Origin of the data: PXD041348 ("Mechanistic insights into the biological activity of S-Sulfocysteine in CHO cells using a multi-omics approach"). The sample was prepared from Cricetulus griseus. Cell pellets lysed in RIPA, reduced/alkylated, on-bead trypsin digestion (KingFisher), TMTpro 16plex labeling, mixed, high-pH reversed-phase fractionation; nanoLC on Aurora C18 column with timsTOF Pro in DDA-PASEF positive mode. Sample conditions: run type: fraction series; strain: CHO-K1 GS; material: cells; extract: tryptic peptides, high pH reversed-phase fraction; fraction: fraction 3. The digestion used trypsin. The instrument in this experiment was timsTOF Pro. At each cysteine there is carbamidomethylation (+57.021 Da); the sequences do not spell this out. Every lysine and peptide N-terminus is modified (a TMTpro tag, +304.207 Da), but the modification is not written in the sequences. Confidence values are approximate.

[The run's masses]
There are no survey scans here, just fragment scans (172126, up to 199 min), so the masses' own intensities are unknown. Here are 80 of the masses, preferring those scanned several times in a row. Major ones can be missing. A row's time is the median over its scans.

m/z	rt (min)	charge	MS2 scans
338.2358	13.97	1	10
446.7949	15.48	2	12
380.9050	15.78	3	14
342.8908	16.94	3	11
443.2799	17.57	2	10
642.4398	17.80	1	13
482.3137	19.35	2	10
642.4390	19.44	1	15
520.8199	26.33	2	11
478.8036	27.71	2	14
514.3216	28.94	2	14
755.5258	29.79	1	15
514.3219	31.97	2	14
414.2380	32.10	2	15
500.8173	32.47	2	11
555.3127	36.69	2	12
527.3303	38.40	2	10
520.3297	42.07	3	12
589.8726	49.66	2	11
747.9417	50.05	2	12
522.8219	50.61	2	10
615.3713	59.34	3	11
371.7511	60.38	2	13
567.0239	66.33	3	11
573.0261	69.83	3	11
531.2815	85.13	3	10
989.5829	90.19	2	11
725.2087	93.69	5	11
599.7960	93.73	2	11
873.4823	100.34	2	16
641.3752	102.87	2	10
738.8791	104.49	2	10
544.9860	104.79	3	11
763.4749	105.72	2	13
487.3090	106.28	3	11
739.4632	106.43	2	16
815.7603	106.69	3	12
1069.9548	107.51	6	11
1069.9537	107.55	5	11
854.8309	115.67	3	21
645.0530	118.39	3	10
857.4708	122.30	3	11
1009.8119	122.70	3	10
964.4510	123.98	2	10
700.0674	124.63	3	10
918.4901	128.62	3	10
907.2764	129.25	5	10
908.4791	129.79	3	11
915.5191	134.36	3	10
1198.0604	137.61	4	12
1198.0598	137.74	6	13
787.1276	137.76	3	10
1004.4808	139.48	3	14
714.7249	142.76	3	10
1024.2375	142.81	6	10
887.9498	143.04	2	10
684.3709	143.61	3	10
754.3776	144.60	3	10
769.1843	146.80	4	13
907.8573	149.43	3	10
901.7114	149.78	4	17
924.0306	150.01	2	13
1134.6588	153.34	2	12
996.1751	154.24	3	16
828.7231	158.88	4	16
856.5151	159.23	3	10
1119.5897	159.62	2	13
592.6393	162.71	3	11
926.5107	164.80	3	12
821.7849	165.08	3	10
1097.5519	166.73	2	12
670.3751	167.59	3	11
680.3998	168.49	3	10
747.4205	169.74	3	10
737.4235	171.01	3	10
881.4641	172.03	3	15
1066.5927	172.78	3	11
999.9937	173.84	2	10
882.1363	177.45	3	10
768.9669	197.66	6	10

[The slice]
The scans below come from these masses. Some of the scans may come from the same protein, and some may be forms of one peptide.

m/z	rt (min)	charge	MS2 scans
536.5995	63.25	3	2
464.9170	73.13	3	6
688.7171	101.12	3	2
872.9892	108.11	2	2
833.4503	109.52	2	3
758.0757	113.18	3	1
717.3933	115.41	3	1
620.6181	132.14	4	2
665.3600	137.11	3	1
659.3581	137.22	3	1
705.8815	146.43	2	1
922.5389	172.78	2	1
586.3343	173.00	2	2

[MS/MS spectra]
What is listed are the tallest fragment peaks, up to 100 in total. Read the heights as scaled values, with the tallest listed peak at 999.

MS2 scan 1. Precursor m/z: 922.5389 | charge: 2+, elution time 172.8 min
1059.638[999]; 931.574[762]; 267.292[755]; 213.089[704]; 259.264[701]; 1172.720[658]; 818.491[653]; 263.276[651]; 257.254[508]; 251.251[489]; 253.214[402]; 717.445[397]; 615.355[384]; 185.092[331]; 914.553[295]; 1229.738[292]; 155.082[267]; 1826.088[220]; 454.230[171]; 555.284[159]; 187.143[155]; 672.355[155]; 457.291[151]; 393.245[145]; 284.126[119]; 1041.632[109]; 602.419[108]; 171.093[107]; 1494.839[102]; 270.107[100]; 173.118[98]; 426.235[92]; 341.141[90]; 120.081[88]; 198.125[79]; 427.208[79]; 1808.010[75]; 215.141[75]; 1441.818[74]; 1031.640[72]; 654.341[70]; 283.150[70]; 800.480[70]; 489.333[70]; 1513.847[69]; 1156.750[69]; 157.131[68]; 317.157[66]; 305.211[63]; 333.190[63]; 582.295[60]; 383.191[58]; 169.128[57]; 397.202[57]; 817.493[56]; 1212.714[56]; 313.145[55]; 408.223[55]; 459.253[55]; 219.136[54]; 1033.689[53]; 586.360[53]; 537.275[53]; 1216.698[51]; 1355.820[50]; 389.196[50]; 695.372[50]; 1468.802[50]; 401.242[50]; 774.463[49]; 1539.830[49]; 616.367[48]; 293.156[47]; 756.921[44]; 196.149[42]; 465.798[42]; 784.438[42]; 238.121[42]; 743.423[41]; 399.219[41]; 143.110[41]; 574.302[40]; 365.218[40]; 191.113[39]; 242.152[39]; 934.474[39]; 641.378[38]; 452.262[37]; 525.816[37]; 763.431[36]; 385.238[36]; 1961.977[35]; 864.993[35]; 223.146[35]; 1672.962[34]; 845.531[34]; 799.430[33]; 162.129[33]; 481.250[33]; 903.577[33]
Best hit: ALLDTLQLGPDALTV
Confidence in the match: very strong
Interpreted peaks: y2+ (219.136) | int. GPD (270.107) | int. PDA (284.126) | intact tag (305.211) | int. LGPD (383.191) | b2+ (489.333) | b3+ (602.419) | y7-H2O+ (654.341) | y7+ (672.355) | b4+ (717.445) | b5-H2O+ (800.480) | b5+ (818.491) | a6+ (903.577) | b6+ (931.574) | a7+ (1031.640) | b7-H2O+ (1041.632) | b7+ (1059.638) | b8+ (1172.720) | b9-NH3+ (1212.714) | b9+ (1229.738) | b11+ (1441.818) | b12-H2O+ (1494.839)

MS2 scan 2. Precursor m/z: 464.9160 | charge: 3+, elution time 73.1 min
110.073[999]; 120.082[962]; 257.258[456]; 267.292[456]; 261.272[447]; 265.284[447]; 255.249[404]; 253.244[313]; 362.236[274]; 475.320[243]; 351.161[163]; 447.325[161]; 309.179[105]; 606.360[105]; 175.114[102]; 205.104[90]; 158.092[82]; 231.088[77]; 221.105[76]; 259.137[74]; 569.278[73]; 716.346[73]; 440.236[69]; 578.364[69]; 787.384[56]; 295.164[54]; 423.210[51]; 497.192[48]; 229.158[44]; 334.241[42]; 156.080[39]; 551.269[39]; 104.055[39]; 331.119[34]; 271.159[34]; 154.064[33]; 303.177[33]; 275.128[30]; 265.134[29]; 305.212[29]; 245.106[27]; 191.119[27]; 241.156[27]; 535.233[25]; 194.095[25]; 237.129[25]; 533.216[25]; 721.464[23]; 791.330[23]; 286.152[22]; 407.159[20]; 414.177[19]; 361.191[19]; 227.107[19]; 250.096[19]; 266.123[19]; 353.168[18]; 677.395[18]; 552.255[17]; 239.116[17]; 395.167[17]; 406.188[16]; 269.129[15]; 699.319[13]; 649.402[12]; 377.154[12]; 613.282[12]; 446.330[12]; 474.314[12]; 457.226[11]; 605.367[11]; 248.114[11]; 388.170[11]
Best hit: GLMAFEHQR
Confidence in the match: very strong
Interpreted peaks: Imm-M (104.055) | Imm-H (110.073) | Imm-F (120.082) | y1-NH3+ (158.092) | int. HQ (266.123) | y2-NH3+ (286.152) | y2+ (303.177) | intact tag (305.212) | a1+ (334.241) | b1+ (362.236) | int. EHQ-H2O (377.154) | int. EHQ (395.167) | int. FEH (414.177) | y3-NH3+ (423.210) | y3+ (440.236) | a2+ (447.325) | b2+ (475.320) | y4-H2O+ (551.269) | y4-NH3+ (552.255) | y4+ (569.278) | a3+ (578.364) | b3+ (606.360) | a4+ (649.402) | b4+ (677.395) | y5-NH3+ (699.319) | y5+ (716.346) | y6+ (787.384)

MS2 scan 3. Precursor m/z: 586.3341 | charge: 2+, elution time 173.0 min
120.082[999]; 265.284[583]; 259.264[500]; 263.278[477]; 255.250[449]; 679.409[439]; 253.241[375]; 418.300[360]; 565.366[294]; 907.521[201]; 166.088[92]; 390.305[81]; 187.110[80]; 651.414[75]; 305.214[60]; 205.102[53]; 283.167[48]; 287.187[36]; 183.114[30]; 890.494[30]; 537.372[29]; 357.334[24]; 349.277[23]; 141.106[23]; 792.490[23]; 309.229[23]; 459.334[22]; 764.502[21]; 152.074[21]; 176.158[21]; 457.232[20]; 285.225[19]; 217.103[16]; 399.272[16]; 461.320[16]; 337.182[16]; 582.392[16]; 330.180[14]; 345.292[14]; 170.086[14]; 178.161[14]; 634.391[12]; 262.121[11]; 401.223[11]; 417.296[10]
Best hit: LFNLDVF
Confidence in the match: very strong
Interpreted peaks: Imm-F (120.082) | y1+ (166.088) | int. FN (262.121) | intact tag (305.214) | a1+ (390.305) | b1+ (418.300) | a2+ (537.372) | b2+ (565.366) | a3+ (651.414) | b3+ (679.409) | a4+ (764.502) | b4+ (792.490) | b5-NH3+ (890.494) | b5+ (907.521)

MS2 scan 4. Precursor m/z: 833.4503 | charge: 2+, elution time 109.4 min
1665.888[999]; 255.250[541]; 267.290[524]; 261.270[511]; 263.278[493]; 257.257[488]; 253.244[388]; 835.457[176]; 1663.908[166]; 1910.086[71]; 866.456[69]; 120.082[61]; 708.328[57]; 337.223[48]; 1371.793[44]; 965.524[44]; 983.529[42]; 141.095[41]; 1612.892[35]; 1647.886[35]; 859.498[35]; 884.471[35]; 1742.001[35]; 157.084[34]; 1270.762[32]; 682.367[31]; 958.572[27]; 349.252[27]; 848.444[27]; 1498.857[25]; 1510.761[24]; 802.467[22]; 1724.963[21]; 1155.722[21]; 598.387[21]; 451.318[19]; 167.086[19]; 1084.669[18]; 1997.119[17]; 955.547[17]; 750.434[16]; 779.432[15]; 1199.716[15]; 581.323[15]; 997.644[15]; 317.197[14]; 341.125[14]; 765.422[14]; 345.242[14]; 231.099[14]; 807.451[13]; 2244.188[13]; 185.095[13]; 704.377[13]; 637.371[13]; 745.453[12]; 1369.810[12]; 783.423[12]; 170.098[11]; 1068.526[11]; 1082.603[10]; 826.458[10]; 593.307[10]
Best hit: CGADVGGFFK
Confidence in the match: strong
Interpreted peaks: Imm-F (120.082) | y1+ (451.318) | b3+ (593.307) | y2+ (598.387) | b4+ (708.328) | y3+ (745.453) | y4+ (802.467) | y5+ (859.498) | y6+ (958.572) | b8+ (1068.526) | prec+ (1665.888)

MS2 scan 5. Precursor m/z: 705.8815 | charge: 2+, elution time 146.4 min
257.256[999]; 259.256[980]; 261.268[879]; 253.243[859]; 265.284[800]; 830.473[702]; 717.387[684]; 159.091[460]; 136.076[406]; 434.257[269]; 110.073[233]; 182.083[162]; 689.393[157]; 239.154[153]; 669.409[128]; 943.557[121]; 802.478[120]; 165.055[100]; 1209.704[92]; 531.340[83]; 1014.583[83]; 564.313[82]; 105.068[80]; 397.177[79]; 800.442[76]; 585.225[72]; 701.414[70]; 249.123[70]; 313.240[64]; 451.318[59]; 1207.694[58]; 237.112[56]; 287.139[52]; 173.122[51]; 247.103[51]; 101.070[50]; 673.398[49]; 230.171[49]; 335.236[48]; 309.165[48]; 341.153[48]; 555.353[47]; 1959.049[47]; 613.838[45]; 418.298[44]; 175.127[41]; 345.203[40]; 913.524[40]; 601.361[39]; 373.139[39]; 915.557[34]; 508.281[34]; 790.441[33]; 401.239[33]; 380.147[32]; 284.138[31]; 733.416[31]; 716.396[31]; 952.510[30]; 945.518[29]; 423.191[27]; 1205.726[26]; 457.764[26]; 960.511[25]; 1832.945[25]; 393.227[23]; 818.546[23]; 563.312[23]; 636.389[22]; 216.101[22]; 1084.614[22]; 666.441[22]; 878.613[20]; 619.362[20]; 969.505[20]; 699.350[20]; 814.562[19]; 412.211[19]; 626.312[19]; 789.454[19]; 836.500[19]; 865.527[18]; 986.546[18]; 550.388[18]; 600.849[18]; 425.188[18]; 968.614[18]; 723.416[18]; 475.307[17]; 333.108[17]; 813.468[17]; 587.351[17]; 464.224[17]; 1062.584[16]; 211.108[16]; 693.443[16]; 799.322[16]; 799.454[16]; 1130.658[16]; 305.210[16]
Best hit: EPWLLASQY
Confidence in the match: strong
Interpreted peaks: Imm-Q (101.070) | Imm-Y (136.076) | Imm-W (159.091) | y1+ (182.083) | y3-NH3+ (380.147) | y3+ (397.177) | b1+ (434.257) | a3+ (689.393) | b3+ (717.387) | a4+ (802.478) | b4+ (830.473) | a5+ (915.557) | b5+ (943.557) | b6+ (1014.583)

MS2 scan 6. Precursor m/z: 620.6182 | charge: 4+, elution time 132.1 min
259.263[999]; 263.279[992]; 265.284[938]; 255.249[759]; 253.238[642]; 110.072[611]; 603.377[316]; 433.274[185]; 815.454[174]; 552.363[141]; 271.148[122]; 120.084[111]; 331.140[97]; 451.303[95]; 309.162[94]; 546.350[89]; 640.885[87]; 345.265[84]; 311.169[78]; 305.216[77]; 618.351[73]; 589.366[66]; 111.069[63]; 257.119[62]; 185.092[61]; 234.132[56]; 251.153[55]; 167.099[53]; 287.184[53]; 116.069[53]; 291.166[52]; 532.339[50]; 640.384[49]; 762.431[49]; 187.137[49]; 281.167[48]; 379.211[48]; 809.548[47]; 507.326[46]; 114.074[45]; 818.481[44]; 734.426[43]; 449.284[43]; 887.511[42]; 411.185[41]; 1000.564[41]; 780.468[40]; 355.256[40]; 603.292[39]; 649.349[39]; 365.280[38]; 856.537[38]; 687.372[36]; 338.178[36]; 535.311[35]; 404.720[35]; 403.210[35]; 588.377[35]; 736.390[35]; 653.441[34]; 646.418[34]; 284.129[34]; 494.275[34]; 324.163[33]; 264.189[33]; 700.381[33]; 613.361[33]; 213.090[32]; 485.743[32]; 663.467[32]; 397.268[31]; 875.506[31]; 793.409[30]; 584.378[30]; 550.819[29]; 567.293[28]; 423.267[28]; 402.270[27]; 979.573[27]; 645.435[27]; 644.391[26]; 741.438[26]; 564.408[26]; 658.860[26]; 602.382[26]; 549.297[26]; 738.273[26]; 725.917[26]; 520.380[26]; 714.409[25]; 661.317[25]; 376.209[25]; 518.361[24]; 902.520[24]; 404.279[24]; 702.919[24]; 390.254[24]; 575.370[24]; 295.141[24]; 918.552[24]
Best hit: QLGPDALTVHLIHEVTK
Confidence in the match: weak
Interpreted peaks: Imm-H (110.072) | b1+ (433.274) | a2+ (518.361) | b2+ (546.350) | y2+ (552.363) | a3+ (575.370) | b3+ (603.377) | y8++ (640.885) | y4+ (780.468) | b5+ (815.454)

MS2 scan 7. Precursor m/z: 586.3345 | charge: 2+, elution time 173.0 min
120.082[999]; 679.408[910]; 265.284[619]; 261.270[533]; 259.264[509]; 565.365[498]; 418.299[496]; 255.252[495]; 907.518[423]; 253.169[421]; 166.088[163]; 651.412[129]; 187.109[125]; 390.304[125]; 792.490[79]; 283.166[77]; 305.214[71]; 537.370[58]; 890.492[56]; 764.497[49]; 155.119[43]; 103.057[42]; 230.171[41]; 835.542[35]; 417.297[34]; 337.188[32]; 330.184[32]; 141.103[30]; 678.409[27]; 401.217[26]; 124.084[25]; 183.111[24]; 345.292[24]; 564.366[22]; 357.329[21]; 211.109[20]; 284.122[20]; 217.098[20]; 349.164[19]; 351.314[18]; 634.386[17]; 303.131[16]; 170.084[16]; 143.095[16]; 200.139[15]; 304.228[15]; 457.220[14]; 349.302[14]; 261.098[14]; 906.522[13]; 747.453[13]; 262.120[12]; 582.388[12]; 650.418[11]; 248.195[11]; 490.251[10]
Same precursor as scan 3 and at about the same time. Recurring here: that scan's b1+, b2+, b3+, b4+, b5+ and y1+.
Best hit: LFNLDVF
Confidence in the match: very strong
Interpreted peaks: Imm-F (120.082) | y1+ (166.088) | int. FN (262.120) | intact tag (305.214) | a1+ (390.304) | b1+ (418.299) | a2+ (537.370) | b2+ (565.365) | a3+ (651.412) | b3+ (679.408) | a4+ (764.497) | b4+ (792.490) | b5-NH3+ (890.492) | b5+ (907.518)

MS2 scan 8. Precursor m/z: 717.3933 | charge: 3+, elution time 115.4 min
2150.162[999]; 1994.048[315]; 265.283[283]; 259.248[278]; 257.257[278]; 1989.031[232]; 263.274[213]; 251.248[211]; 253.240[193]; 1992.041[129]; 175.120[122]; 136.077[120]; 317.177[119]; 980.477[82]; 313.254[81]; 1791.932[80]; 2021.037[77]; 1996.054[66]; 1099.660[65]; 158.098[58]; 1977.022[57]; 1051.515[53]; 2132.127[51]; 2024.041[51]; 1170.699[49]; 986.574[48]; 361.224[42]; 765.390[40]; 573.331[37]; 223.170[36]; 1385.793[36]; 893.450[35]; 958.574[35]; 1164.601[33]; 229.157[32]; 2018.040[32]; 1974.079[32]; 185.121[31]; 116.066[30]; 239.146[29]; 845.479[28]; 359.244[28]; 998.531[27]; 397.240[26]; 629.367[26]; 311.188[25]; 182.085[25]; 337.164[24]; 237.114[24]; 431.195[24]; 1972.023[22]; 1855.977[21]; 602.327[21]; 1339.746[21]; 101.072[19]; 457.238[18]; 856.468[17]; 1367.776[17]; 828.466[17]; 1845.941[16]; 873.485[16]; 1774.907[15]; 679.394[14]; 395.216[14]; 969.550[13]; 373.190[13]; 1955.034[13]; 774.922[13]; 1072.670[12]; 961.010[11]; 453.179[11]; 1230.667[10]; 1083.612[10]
Best hit: REPWLLASQYQDAIR
Confidence in the match: very strong
Interpreted peaks: Imm-Q (101.072) | Imm-Y (136.077) | y1+ (175.120) | y3+ (359.244) | y4-NH3+ (457.238) | b2-NH3+ (573.331) | y5+ (602.327) | b8++ (629.367) | y6+ (765.390) | b10++ (774.922) | b4-NH3+ (856.468) | b4+ (873.485) | y7+ (893.450) | a5+ (958.574) | b5-NH3+ (969.550) | y8+ (980.477) | b5+ (986.574) | y9+ (1051.515) | b6+ (1099.660) | y10+ (1164.601) | b7+ (1170.699) | b9-H2O+ (1367.776) | b9+ (1385.793) | b12-NH3+ (1774.907) | b12+ (1791.932) | b13-NH3+ (1845.941) | prec+ (2150.162)

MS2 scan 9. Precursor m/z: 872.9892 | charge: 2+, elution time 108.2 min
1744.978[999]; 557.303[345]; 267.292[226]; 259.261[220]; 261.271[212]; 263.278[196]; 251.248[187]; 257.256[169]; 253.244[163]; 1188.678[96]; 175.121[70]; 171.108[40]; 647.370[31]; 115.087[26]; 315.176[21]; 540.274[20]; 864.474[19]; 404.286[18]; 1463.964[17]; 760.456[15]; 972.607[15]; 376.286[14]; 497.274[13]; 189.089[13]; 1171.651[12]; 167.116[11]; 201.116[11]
Best hit: VQDILVTDPPTSR
Confidence in the match: very strong
Interpreted peaks: y1+ (175.121) | a1+ (376.286) | b1+ (404.286) | y5-NH3+ (540.274) | y5+ (557.303) | b3+ (647.370) | b4+ (760.456) | prec-NH3++ (864.474) | b6+ (972.607) | b8-NH3+ (1171.651) | b8+ (1188.678) | prec+ (1744.978)

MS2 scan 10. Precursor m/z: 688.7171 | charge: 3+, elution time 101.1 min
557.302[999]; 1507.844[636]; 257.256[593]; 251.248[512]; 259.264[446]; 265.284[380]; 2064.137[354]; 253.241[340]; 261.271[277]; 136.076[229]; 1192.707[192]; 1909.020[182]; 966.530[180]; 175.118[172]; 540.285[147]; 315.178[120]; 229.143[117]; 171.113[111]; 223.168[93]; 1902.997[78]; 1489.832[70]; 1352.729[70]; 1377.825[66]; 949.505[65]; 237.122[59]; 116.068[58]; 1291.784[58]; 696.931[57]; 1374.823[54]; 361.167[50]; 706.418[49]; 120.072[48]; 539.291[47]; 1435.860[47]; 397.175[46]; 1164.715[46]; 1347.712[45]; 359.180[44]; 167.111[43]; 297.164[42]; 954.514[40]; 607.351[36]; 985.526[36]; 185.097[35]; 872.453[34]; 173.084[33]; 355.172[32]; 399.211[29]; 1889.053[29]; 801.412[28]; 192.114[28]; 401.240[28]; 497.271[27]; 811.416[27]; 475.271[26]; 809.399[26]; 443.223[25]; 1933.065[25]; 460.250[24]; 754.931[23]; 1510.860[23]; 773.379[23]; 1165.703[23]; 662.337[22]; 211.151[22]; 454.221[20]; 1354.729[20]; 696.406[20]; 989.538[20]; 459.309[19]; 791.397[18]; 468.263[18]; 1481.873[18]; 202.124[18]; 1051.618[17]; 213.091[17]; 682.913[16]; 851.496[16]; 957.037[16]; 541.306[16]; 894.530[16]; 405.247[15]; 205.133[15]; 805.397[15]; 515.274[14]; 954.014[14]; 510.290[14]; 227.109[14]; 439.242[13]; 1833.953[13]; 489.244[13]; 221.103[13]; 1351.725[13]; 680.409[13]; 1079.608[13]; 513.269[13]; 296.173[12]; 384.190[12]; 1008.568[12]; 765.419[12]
Compared with scan 9, this peptide measures about 319.17 Da heavier. Shared peaks include scan 9's y1+ and y5+. Shifted by that mass: scan 9's b3+ to 966.530 (b5+ here), b4+ to 1079.608 (b6+ here), b6+ to 1291.784 (b8+ here), b8+ to 1507.844 (b10+ here).
Best hit: YRVQDILVTDPPTSR
Confidence in the match: very strong
Interpreted peaks: Imm-Y (136.076) | y1+ (175.118) | y4-NH3+ (443.223) | y4+ (460.250) | y5-H2O+ (539.291) | y5-NH3+ (540.285) | y10-NH3++ (541.306) | y5+ (557.302) | b2-NH3+ (607.351) | y12-H2O++ (662.337) | b3-NH3+ (706.418) | y7+ (773.379) | b4+ (851.496) | y8+ (872.453) | b5-NH3+ (949.505) | b5+ (966.530) | y9+ (985.526) | a6+ (1051.618) | b6+ (1079.608) | b7+ (1192.707) | b8+ (1291.784) | b9-H2O+ (1374.823) | b10-H2O+ (1489.832) | b10+ (1507.844) | prec+ (2064.137)

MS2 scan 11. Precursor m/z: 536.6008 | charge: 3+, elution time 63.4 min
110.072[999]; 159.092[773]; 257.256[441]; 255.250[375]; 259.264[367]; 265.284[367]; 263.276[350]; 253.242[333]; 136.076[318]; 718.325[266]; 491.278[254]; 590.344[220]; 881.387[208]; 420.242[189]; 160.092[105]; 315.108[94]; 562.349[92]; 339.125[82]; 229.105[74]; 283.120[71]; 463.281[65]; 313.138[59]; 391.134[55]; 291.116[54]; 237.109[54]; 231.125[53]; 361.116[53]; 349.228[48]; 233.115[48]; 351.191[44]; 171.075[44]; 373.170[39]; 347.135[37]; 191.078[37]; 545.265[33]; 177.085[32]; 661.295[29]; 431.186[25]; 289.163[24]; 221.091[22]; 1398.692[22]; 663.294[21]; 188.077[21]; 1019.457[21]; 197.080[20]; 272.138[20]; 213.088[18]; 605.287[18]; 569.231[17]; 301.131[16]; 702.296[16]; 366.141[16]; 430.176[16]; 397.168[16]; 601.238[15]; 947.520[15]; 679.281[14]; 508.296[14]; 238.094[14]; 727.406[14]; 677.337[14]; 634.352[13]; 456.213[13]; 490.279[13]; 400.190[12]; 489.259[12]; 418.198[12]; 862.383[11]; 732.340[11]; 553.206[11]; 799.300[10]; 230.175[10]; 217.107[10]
Best hit: DAVHYGGWENR
Confidence in the match: very strong
Interpreted peaks: Imm-H (110.072) | Imm-Y (136.076) | Imm-W (159.092) | int. YG (221.091) | y2-NH3+ (272.138) | y2+ (289.163) | int. HY (301.131) | y3-H2O+ (400.190) | y3+ (418.198) | b1+ (420.242) | a2+ (463.281) | b2+ (491.278) | a3+ (562.349) | b3+ (590.344) | y5+ (661.295) | y6+ (718.325) | b4+ (727.406) | y7+ (881.387)

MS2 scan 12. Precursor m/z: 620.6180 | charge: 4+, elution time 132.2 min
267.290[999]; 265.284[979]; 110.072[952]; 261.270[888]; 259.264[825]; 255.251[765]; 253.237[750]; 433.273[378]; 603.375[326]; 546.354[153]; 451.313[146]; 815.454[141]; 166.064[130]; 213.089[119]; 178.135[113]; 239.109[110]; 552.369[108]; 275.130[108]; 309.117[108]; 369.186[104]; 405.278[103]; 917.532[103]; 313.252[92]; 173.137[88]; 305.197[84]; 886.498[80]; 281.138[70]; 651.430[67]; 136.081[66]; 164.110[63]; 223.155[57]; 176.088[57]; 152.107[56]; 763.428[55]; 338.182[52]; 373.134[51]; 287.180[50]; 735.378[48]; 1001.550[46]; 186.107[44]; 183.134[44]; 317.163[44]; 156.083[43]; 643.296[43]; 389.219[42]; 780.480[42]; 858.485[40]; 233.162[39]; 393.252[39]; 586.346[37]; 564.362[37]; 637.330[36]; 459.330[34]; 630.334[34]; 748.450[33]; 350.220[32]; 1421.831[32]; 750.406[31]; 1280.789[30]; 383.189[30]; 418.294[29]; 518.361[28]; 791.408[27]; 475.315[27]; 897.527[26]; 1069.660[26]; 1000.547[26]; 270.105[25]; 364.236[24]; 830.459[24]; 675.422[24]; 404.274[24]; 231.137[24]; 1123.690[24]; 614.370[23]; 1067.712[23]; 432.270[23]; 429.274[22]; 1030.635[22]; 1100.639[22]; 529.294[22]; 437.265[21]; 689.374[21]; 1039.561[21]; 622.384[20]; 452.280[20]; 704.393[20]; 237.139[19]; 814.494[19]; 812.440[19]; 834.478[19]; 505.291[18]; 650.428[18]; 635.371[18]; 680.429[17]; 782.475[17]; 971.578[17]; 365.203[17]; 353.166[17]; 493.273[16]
Best hit: QLGPDALTVHLIHEVTK
Confidence in the match: very strong
Interpreted peaks: Imm-H (110.072) | int. TVH (338.182) | int. VHL (350.220) | int. HLI (364.236) | a1+ (405.278) | b1+ (433.273) | y1+ (451.313) | int. LIHE (493.273) | a2+ (518.361) | b2+ (546.354) | y2+ (552.369) | b3-NH3+ (586.346) | b3+ (603.375) | y3+ (651.430) | y4+ (780.480) | b5+ (815.454) | b6+ (886.498) | y5+ (917.532) | y6+ (1030.635) | b8+ (1100.639) | y8+ (1280.789)

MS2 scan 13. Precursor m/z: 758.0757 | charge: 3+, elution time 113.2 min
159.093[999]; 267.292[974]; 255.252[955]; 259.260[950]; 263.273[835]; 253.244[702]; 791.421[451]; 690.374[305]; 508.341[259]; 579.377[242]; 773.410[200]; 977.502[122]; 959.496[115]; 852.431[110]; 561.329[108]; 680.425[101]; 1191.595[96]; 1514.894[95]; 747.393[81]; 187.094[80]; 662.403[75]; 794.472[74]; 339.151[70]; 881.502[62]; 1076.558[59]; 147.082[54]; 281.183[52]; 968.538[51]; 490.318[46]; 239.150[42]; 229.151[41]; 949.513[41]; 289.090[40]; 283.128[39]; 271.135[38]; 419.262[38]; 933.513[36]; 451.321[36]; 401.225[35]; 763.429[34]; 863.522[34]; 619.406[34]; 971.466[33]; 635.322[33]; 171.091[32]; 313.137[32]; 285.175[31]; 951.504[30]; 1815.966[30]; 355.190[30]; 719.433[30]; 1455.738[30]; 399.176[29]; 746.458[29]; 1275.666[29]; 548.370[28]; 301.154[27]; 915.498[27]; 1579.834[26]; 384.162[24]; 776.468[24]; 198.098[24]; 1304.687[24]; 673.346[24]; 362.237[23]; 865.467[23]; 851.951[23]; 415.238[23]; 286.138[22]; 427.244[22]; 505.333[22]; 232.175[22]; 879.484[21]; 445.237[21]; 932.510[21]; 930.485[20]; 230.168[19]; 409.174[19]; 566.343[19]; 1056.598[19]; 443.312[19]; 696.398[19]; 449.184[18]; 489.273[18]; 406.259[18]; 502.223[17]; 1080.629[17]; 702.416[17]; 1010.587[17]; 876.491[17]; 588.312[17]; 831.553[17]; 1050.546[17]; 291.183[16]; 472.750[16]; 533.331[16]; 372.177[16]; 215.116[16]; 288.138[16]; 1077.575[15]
Best hit: NAAETWVDISSNTAGK
Confidence in the match: very strong
Interpreted peaks: Imm-W (159.093) | b1+ (419.262) | y1+ (451.321) | y2+ (508.341) | a3+ (533.331) | b3+ (561.329) | y3+ (579.377) | b4-NH3+ (673.346) | y4+ (680.425) | b4+ (690.374) | a5+ (763.429) | b5-H2O+ (773.410) | y5-H2O+ (776.468) | b5+ (791.421) | y5+ (794.472) | y6+ (881.502) | y7-NH3+ (951.504) | b6-H2O+ (959.496) | y7+ (968.538) | b6+ (977.502) | b7+ (1076.558) | b8+ (1191.595) | b9+ (1304.687)

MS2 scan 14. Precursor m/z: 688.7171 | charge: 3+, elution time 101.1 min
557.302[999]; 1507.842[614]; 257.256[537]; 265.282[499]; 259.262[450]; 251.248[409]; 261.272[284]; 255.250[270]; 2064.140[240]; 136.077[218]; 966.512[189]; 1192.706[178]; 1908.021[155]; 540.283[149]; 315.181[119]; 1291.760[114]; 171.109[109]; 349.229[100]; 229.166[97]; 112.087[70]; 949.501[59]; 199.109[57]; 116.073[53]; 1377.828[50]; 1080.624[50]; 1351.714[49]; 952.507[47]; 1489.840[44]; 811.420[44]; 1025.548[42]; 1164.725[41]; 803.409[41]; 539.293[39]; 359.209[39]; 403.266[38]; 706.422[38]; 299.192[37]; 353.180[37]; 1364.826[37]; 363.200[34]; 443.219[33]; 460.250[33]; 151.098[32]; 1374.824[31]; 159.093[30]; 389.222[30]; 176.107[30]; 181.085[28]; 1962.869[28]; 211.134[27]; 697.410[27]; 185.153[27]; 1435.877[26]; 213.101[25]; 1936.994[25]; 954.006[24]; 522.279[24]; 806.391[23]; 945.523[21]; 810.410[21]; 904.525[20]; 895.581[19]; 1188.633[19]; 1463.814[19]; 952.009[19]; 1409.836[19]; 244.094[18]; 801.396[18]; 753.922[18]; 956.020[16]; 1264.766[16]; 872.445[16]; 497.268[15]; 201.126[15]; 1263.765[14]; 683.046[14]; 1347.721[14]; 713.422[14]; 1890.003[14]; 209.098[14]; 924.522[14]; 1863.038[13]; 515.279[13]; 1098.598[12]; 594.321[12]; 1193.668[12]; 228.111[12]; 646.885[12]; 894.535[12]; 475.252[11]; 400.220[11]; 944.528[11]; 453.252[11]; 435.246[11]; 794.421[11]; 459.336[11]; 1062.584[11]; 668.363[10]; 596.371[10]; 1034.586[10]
The same precursor as scan 10 and at about the same time. The peaks in common include scan 10's b7+, b8+, b10+, y4+, y5+ and y8+.
Best hit: YRVQDILVTDPPTSR
Confidence in the match: very strong
Interpreted peaks: Imm-R-NH3 (112.087) | Imm-Y (136.077) | y3+ (363.200) | y4-NH3+ (443.219) | y4+ (460.250) | b5-NH3++ (475.252) | y5-H2O+ (539.293) | y5-NH3+ (540.283) | y5+ (557.302) | prec-NH3+++ (683.046) | b3-NH3+ (706.422) | y8+ (872.445) | b14++ (945.523) | b5-NH3+ (949.501) | b6-NH3+ (1062.584) | y10-H2O+ (1080.624) | y10+ (1098.598) | b7+ (1192.706) | a8+ (1263.765) | a8+ isotope (1264.766) | b8+ (1291.760) | b9-H2O+ (1374.824) | b10-H2O+ (1489.840) | b10+ (1507.842) | b14+ (1890.003) | prec+ (2064.140)

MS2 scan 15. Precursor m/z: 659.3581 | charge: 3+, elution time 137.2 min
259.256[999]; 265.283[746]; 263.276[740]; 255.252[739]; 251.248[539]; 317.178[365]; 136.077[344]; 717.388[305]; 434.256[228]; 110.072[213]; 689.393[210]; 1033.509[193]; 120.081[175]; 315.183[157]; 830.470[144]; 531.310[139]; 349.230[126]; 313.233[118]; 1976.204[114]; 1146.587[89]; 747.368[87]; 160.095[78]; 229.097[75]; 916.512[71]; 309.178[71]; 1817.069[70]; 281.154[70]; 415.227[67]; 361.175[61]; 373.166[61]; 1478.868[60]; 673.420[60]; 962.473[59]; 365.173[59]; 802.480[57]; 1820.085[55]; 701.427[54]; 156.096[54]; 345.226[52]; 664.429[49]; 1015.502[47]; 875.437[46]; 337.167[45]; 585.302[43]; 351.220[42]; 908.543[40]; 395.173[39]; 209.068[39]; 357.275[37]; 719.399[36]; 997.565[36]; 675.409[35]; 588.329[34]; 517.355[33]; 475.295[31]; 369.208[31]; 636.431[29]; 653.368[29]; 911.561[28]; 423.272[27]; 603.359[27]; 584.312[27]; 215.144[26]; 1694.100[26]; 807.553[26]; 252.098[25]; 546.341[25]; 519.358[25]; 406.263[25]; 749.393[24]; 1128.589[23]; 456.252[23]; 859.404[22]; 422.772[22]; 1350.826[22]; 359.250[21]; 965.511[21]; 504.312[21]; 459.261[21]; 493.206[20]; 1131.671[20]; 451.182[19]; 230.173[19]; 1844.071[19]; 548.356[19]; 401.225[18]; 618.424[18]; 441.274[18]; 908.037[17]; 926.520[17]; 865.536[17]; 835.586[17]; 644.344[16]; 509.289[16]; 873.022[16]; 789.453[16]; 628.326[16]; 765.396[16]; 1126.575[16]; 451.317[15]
Against scan 5, the neutral mass is about 565.30 Da heavier. The peaks in common include that scan's b1+, b3+ and b4+. Moved by the same mass: that scan's y3+ to 962.473 (y8+ here).
Best hit: EPWLLASQYQD(-18.01)AIR
Confidence in the match: weak
Not ruled out: EPWLLAS(-18.01)QYQDAIR (very weak)
These differ only in where the modification sits.
Interpreted peaks, taking the likeliest candidate: Imm-Y (136.077) | a1+ (406.263) | b1+ (434.256) | y4+ (456.252) | b2+ (531.310) | y5+ (584.312) | a3+ (689.393) | b3+ (717.388) | y6+ (747.368) | a4+ (802.480) | b4+ (830.470) | y7+ (875.437) | y8+ (962.473) | y9-H2O+ (1015.502) | y9+ (1033.509) | y10-H2O+ (1128.589) | y10+ (1146.587)

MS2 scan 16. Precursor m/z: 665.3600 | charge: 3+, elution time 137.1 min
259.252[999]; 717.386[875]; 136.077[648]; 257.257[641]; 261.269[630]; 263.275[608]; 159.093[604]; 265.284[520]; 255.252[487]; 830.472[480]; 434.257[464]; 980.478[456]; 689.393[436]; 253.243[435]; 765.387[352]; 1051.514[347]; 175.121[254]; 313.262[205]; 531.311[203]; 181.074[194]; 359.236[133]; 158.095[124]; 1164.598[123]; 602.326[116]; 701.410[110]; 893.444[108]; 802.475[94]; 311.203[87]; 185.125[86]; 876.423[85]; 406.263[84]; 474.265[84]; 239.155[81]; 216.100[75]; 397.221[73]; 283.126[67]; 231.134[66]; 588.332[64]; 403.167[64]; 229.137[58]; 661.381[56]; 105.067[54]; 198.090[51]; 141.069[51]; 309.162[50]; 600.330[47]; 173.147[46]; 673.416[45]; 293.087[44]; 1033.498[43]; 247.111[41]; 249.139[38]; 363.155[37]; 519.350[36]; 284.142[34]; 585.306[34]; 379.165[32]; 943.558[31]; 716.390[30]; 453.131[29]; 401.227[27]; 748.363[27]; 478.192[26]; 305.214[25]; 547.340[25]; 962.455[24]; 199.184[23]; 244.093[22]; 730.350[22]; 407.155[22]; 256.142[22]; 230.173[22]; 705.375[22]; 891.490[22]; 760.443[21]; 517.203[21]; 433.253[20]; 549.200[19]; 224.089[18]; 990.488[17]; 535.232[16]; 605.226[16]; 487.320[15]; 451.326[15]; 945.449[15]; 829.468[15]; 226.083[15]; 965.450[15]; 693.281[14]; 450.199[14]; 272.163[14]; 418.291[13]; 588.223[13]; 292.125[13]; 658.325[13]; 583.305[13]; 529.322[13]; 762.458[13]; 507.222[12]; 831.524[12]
Against scan 8, this peptide measures about 156.10 Da lighter. The peaks in common include scan 8's y1+, y3+, y5+, y6+, y7+, y8+, y9+ and y10+. Shifted by that mass: that scan's b4+ to 717.386 (b3+ here), b5+ to 830.472 (b4+ here), b6+ to 943.558 (b5+ here).
Best hit: EPWLLASQYQDAIR
Confidence in the match: very strong
Interpreted peaks: Imm-Y (136.077) | y1-NH3+ (158.095) | Imm-W (159.093) | y1+ (175.121) | int. QD (244.093) | intact tag (305.214) | y3+ (359.236) | int. PWL (397.221) | a1+ (406.263) | int. YQD (407.155) | b1+ (434.257) | int. ASQY (450.199) | y4+ (474.265) | int. YQDA (478.192) | int. SQYQ (507.222) | b2+ (531.311) | y5-NH3+ (585.306) | y5+ (602.326) | a3+ (689.393) | b3+ (717.386) | y6-NH3+ (748.363) | y6+ (765.387) | a4+ (802.475) | b4+ (830.472) | y7-NH3+ (876.423) | y7+ (893.444) | b5+ (943.558) | y8-H2O+ (962.455) | y8+ (980.478) | y9-H2O+ (1033.498) | y9+ (1051.514) | y10+ (1164.598)

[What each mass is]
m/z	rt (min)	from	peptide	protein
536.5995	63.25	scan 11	DAVHYGGWENR	Ganab
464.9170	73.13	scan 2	GLMAFEHQR	Ganab
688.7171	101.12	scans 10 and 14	YRVQDILVTDPPTSR	Ganab
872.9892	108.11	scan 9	VQDILVTDPPTSR	Ganab
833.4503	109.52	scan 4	CGADVGGFFK	Ganab
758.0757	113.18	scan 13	NAAETWVDISSNTAGK	Ganab
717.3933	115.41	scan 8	REPWLLASQYQDAIR	Ganab
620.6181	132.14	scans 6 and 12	QLGPDALTVHLIHEVTK	Ganab
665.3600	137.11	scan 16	EPWLLASQYQDAIR	Ganab
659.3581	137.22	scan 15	EPWLLASQYQD(-18.01)AIR (uncertain)	Ganab, if the peptide is right
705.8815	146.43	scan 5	EPWLLASQY	Ganab
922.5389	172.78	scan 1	ALLDTLQLGPDALTV	Ganab
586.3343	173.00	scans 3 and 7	LFNLDVF	Ganab

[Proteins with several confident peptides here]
- Scans 1, 2, 3, 4, 5, 7, 8, 9, 10, 11, 12, 13, 14 and 16: 12 peptides of Neutral alpha-glucosidase AB (Ganab, A0A8C2MU62). These scans cover residues 62-84, 113-127, 174-182, 301-307, 339-354, 581-591, 666-675 and 706-720 of its 966 residues. Scans 6 and 15 may belong here too.